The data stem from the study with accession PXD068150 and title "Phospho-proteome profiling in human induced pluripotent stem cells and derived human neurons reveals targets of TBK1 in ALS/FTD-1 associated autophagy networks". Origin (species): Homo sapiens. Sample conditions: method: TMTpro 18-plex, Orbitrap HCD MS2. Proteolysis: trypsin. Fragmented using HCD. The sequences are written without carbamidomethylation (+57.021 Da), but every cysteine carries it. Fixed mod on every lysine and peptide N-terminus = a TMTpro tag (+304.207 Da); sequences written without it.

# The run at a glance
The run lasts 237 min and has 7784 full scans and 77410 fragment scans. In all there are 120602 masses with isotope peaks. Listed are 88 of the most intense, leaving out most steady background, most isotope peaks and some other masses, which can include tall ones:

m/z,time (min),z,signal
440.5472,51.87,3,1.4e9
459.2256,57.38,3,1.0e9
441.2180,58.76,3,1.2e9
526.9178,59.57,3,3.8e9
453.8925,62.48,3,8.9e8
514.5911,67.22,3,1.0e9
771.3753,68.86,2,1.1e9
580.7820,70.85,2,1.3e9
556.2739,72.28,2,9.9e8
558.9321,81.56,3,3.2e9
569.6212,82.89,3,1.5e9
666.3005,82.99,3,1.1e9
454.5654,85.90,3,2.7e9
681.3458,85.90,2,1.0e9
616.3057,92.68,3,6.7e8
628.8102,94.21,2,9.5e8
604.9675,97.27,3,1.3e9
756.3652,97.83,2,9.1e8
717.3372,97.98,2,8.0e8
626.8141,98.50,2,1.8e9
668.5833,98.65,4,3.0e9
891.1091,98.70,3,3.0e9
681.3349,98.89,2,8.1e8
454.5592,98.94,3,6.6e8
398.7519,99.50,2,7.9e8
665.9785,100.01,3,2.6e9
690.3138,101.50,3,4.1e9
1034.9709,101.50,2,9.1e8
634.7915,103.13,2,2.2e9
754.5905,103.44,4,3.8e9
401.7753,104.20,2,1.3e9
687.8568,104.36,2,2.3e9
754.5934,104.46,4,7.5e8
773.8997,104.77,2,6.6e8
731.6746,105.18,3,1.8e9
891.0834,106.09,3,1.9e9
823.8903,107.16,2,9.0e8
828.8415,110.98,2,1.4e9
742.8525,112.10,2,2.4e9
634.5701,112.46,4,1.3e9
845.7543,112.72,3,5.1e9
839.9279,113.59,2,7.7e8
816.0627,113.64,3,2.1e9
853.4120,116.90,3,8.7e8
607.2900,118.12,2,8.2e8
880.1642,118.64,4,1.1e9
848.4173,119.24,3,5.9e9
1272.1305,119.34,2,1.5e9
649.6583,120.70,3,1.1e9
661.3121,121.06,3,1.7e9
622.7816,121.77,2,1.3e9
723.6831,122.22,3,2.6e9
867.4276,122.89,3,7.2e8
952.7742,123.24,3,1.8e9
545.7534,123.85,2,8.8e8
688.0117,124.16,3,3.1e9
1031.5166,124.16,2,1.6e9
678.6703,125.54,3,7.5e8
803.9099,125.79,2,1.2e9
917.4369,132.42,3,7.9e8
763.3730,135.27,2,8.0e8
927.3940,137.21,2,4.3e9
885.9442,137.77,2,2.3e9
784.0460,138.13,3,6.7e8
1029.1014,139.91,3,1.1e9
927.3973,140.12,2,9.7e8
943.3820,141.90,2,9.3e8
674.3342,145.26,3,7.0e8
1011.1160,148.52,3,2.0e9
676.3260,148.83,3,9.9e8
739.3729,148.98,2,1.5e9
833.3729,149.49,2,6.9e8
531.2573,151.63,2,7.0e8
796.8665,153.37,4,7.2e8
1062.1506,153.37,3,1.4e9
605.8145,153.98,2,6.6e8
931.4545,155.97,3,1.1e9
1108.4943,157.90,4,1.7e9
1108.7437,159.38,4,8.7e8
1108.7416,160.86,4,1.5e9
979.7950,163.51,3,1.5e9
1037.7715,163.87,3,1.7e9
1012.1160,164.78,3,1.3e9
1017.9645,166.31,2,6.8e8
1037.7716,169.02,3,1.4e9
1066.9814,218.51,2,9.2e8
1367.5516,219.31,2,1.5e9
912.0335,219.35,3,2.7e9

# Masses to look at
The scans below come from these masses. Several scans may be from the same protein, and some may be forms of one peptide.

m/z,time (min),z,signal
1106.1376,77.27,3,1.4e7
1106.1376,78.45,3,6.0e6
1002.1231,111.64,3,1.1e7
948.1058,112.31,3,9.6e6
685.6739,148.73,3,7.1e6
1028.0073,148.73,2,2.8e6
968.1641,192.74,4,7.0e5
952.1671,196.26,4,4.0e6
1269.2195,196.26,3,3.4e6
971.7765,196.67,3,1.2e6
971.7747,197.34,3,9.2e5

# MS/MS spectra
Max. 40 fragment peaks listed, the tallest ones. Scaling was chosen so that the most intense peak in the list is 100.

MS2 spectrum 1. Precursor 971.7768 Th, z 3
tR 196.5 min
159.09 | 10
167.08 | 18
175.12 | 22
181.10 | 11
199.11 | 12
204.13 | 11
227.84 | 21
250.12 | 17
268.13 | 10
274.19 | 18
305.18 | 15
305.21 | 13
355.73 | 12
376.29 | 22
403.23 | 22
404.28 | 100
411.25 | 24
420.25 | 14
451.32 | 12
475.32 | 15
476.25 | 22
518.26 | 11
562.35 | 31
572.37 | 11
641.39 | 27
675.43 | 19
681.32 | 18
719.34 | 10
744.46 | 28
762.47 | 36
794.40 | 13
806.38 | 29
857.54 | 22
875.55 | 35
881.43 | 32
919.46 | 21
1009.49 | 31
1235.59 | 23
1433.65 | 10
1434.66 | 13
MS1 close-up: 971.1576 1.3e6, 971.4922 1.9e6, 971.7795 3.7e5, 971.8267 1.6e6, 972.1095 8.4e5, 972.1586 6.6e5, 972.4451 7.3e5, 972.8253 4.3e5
Matched peaks: 404.28 b1; 881.43 y7; 1009.49 y9; 641.39 b4-H3PO4; 1235.59 y11; 403.23 y3; 376.29 a1; 175.12 y1; 919.46 b6-H2O; 681.32 y5; 274.19 y2; 794.40 y6; 305.21 cleaved tag; 1434.66 y13-H3PO4 M+1; 199.11 internal PT; 572.37 b3; 518.26 y4; 181.10 internal PT-H2O; 1433.65 y13-H3PO4
Candidate peptides:
1. VPAS(ph)PTLSSSAES(ph)PEGASLYDEVR, 0.75
2. VPAS(ph)PTLSS(ph)SAESPEGASLYDEVR, 0.05
3. VPAS(ph)PTLS(ph)SSAESPEGASLYDEVR, 0.05
4. VPAS(ph)PTLSSS(ph)AESPEGASLYDEVR, 0.05
From: Transcription factor SOX-11 (SOX11, P35716)

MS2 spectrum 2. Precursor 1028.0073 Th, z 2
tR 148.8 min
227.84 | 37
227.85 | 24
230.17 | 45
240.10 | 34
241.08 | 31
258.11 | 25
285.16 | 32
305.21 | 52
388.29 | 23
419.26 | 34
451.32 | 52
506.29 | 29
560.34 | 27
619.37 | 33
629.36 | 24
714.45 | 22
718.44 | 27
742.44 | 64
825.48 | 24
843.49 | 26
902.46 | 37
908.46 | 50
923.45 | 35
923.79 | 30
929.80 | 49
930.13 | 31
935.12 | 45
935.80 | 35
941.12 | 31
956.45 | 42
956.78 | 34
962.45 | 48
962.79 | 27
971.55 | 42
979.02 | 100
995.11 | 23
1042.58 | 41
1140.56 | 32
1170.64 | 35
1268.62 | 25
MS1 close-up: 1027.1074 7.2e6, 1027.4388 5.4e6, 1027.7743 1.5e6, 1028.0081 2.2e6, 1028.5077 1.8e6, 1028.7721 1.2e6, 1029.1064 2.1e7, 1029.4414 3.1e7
Matched peaks: 979.02 precursor-H3PO4^2; 305.21 cleaved tag; 1042.58 b7-H3PO4; 1140.56 b7
Candidate peptides:
1. VQQAES(ph)LEAESNLPR, 0.55
2. SAPPTRGPPPSYGGS(ph)SR, 0.05
From: Transcription factor SOX-11 (SOX11, P35716), if the peptide is right

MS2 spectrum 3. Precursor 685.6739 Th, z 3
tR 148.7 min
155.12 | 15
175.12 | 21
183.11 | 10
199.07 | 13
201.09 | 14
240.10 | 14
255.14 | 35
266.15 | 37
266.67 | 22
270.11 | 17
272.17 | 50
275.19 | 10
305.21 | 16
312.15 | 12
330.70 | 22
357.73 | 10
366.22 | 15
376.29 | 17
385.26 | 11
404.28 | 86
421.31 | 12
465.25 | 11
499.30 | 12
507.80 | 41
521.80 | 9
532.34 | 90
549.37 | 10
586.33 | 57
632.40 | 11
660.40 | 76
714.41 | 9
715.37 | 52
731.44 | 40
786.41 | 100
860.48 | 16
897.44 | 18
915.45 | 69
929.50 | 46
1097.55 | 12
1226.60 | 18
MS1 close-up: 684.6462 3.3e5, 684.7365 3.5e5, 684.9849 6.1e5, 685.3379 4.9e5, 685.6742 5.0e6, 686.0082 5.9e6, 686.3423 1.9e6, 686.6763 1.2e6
Matched peaks: 786.41 y7; 532.34 b2; 404.28 b1; 660.40 b3; 915.45 y8; 586.33 y5; 715.37 y6; 272.17 y2; 929.50 b6-H3PO4; 731.44 b4; 255.14 y2-NH3; 175.12 y1; 1226.60 y11-H3PO4; 897.44 y8-H2O; 376.29 a1; 860.48 b5; 305.21 cleaved tag; 201.09 internal AE; 1097.55 y10-H3PO4; 499.30 y4; 632.40 a3; 385.26 y3; 714.41 b4-NH3
Candidate peptides:
1. VQQAES(ph)LEAESNLPR, 0.99
From: Transcription factor SOX-11 (SOX11, P35716)

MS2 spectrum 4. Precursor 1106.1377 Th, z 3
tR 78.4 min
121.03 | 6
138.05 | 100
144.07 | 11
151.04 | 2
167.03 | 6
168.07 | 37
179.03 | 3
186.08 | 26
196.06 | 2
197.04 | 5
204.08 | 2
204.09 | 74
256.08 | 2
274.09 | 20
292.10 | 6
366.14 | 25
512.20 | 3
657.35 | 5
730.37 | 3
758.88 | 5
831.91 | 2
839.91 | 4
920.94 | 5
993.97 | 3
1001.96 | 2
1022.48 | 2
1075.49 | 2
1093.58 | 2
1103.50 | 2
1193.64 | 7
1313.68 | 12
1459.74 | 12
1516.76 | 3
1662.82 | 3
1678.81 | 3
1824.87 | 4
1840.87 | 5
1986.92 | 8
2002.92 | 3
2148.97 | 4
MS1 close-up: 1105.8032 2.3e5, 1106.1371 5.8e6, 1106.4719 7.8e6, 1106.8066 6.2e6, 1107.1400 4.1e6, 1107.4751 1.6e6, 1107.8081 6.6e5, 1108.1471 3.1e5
Matched peaks: none made
Candidate peptides: no reliable match

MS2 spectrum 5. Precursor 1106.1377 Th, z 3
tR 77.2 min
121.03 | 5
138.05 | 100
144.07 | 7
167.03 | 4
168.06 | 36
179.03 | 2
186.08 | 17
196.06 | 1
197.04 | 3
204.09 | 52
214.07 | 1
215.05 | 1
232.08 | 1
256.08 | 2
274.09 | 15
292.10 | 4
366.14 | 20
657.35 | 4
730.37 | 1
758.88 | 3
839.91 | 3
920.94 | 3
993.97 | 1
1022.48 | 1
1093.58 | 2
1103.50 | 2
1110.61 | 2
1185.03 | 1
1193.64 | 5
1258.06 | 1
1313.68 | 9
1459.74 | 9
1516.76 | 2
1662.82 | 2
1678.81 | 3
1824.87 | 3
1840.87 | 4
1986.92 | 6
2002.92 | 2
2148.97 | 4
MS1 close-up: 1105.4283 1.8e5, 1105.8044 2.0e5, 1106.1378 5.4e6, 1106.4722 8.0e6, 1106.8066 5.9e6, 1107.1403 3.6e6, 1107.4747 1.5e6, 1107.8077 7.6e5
Matched peaks: none made
Candidate peptides: unknown

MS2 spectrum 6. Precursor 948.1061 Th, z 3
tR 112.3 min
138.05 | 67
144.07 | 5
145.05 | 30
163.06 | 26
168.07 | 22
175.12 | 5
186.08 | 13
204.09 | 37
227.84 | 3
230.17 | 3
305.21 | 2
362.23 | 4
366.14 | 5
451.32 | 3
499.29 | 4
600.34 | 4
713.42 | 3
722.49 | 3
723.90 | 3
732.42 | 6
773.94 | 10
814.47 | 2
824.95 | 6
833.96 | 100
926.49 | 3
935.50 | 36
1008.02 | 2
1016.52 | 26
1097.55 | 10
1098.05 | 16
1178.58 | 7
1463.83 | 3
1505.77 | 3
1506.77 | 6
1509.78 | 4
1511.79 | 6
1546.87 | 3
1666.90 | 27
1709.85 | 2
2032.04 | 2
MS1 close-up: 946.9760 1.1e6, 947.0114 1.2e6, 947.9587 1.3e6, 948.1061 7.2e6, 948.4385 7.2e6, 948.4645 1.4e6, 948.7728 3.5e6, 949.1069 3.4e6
Matched peaks: 833.96 Y1^2; 138.05 HexNAc fragment oxonium; 204.09 HexNAc oxonium; 935.50 Y2^2; 1666.90 Y1; 1016.52 Y3^2; 168.07 HexNAc-2H2O oxonium; 1098.05 Y4^2 M+1; 186.08 HexNAc-H2O oxonium; 1097.55 Y4^2; 1178.58 Y5^2; 732.42 Y0^2; 366.14 HexHexNAc oxonium; 144.07 HexNAc fragment oxonium; 175.12 y1; 600.34 b3; 499.29 b2; 362.23 b1; 1463.83 Y0; 713.42 b4; 2032.04 Y3; 814.47 b5; 305.21 cleaved tag
Candidate peptides:
1. GHTLTLN(HexNAc2Hex6)FTR, 0.90
From: Lysosome-associated membrane glycoprotein 1 (LAMP1, P11279)

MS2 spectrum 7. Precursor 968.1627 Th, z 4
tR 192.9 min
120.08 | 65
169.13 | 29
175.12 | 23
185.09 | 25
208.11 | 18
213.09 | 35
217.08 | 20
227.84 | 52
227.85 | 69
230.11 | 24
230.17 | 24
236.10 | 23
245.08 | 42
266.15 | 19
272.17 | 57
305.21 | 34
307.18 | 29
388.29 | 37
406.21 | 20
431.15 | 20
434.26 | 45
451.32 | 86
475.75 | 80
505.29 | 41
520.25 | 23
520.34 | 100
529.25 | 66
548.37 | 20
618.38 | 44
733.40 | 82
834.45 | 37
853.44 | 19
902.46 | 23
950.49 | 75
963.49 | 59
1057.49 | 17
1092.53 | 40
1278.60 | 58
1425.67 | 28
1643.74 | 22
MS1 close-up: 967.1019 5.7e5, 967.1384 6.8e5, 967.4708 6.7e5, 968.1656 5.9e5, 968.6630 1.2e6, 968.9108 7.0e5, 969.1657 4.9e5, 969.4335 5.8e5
Matched peaks: 451.32 y1; 733.40 b4; 120.08 Imm-F; 963.49 b6; 1278.60 b9; 434.26 b1; 618.38 b3; 505.29 b2; 1092.53 b7; 834.45 b5; 305.21 cleaved tag; 1425.67 b10
Candidate peptides:
1. EALDTEEGEFMACS(ph)PVALDES(ph)DPDWCK, 0.90
From: Transcription factor SOX-11 (SOX11, P35716)

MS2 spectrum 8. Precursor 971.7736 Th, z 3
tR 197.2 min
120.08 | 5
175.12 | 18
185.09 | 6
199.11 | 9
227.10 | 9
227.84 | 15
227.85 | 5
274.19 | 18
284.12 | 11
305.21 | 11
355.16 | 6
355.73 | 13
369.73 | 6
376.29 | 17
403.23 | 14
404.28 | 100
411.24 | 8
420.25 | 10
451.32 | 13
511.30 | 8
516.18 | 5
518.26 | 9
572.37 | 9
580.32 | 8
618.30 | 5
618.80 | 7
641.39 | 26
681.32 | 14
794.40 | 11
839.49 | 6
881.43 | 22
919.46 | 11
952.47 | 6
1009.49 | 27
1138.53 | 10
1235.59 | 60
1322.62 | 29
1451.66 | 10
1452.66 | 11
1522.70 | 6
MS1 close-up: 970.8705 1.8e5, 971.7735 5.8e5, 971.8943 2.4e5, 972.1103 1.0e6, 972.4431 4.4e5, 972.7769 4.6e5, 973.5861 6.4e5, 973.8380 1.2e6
Matched peaks: 404.28 b1; 1235.59 y11; 1322.62 y12; 1009.49 y9; 641.39 b4-H3PO4; 881.43 y7; 175.12 y1; 274.19 y2; 376.29 a1; 681.32 y5; 403.23 y3; 305.21 cleaved tag; 1452.66 y13 M+1; 284.12 internal PEG; 794.40 y6; 919.46 b6-H2O; 1451.66 y13; 1138.53 y10; 227.10 internal PE; 518.26 y4; 572.37 b3; 199.11 internal PT; 618.80 y11^2 M+1; 355.16 internal PEGA; 839.49 b6-H3PO4; 185.09 internal SP; 952.47 y8; 1522.70 y14; 618.30 y11^2
Candidate peptides:
1. VPAS(ph)PTLS(ph)SSAESPEGASLYDEVR, 0.45
2. VPAS(ph)PTLSSS(ph)AESPEGASLYDEVR, 0.30
3. VPAS(ph)PTLSS(ph)SAESPEGASLYDEVR, 0.25
From: Transcription factor SOX-11 (SOX11, P35716)

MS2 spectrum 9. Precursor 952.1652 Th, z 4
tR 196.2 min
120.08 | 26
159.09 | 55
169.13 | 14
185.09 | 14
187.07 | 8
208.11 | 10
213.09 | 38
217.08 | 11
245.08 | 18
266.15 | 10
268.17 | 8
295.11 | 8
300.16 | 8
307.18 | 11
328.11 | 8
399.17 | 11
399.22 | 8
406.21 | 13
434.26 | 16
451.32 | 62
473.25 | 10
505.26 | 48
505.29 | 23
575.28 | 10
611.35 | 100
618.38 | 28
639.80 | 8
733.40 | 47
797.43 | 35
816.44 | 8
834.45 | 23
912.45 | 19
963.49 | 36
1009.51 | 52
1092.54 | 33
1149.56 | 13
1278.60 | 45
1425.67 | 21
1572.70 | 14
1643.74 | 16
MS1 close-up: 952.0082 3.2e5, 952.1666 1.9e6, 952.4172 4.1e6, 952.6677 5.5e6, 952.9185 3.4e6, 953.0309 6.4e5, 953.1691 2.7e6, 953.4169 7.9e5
Relative to scan 7, this peptide measures about 63.99 Da lighter. Shared peaks include that scan's b3, b4, b5, b6, b7, b9, b10 and y1.
Matched peaks: 611.35 y2; 451.32 y1; 159.09 Imm-W; 1009.51 y5; 505.26 y5^2; 733.40 b4; 1278.60 b9; 213.09 internal DP; 963.49 b6; 797.43 y3; 1092.54 b7; 618.38 b3; 120.08 Imm-F; 505.29 b2; 834.45 b5; 1425.67 b10; 912.45 y4; 245.08 internal DE; 434.26 b1; 1643.74 b12; 185.09 internal DP-CO; 1572.70 b11; 1149.56 b8; 217.08 internal DT; 399.17 internal PDW; 399.22 y3^2; 328.11 internal DPD; 295.11 internal FM(ox); 187.07 internal EG; 300.16 internal ALD; 268.17 internal PVA; 816.44 b5-H2O
Candidate peptides:
1. EALDTEEGEFM(ox)ACS(ph)PVALDESDPDWCK, 0.80
2. EALDTEEGEFM(ox)ACSPVALDES(ph)DPDWCK, 0.20
From: Transcription factor SOX-11 (SOX11, P35716)

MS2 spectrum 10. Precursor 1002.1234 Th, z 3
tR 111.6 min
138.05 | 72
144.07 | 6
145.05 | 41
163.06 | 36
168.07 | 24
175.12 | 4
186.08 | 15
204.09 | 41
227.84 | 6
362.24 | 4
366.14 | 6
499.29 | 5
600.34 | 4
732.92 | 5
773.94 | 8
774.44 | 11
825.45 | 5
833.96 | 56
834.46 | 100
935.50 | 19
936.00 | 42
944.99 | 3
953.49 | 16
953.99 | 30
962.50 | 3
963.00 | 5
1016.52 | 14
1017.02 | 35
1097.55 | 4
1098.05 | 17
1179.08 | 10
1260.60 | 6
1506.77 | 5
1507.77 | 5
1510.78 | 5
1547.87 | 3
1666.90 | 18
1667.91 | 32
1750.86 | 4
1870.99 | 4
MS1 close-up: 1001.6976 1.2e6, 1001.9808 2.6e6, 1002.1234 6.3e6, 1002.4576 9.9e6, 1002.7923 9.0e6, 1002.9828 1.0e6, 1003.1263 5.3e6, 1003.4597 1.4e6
Matched peaks: 834.46 Y1^2 M+1; 138.05 HexNAc fragment oxonium; 833.96 Y1^2; 936.00 Y2^2 M+1; 204.09 HexNAc oxonium; 1667.91 Y1 M+1; 168.07 HexNAc-2H2O oxonium; 935.50 Y2^2; 1666.90 Y1; 186.08 HexNAc-H2O oxonium; 1016.52 Y3^2; 366.14 HexHexNAc oxonium; 144.07 HexNAc fragment oxonium; 499.29 b2; 175.12 y1; 1097.55 Y4^2; 362.24 b1; 600.34 b3
Candidate peptides:
1. GHTLTLN(HexNAc2Hex7)FTR, 0.90
From: Lysosome-associated membrane glycoprotein 1 (LAMP1, P11279)

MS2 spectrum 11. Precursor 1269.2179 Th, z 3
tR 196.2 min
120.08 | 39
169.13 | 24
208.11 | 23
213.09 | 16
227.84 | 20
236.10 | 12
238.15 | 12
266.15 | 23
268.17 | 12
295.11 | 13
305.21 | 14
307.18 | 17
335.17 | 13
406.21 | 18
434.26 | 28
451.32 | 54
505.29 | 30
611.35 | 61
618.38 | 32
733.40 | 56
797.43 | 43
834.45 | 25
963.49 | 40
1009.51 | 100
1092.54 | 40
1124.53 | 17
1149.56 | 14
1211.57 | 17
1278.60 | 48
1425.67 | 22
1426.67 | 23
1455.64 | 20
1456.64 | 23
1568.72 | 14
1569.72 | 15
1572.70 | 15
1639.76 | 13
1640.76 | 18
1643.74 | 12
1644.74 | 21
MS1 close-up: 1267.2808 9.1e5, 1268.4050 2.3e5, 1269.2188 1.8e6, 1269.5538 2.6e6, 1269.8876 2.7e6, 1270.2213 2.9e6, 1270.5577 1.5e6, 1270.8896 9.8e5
Against scan 7, the neutral mass is about 63.99 Da lighter. The peaks in common include that scan's b3, b4, b5, b6, b7, b9, b10 and y1.
Matched peaks: 1009.51 y5; 611.35 y2; 733.40 b4; 451.32 y1; 1278.60 b9; 797.43 y3; 1092.54 b7; 963.49 b6; 120.08 Imm-F; 618.38 b3; 505.29 b2; 434.26 b1; 834.45 b5; 1456.64 y9 M+1; 1426.67 b10 M+1; 1425.67 b10; 1644.74 b12 M+1; 1455.64 y9; 1640.76 y11 M+1; 1124.53 y6; 1211.57 y7; 213.09 internal DP; 1572.70 b11; 1569.72 y10 M+1; 1568.72 y10; 305.21 cleaved tag; 1149.56 b8; 1639.76 y11; 295.11 internal FM(ox); 268.17 internal PVA; 1643.74 b12
Candidate peptides:
1. EALDTEEGEFM(ox)ACS(ph)PVALDESDPDWCK, 0.99
From: Transcription factor SOX-11 (SOX11, P35716)

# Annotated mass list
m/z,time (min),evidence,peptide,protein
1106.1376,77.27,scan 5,unknown,-
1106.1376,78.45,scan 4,unknown,-
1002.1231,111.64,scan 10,GHTLTLN(HexNAc2Hex7)FTR,LAMP1
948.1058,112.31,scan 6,GHTLTLN(HexNAc2Hex6)FTR,LAMP1
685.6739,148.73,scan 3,VQQAES(ph)LEAESNLPR,SOX11
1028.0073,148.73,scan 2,VQQAES(ph)LEAESNLPR (uncertain),"SOX11, if the peptide is right"
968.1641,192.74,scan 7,EALDTEEGEFMACS(ph)PVALDES(ph)DPDWCK,SOX11
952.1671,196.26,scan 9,EALDTEEGEFM(ox)ACS(ph)PVALDESDPDWCK (site uncertain),SOX11
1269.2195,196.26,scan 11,EALDTEEGEFM(ox)ACS(ph)PVALDESDPDWCK,SOX11
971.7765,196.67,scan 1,VPAS(ph)PTLSSSAES(ph)PEGASLYDEVR (site uncertain),SOX11
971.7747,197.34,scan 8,VPAS(ph)PTLS(ph)SSAESPEGASLYDEVR (site uncertain),SOX11

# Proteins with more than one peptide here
- Scans 1, 3, 7, 8, 9 and 11: 3 peptides of Transcription factor SOX-11 (SOX11, P35716). These scans cover residues 2-43 and 275-298 of its 441 residues. Scan 2 may belong here too.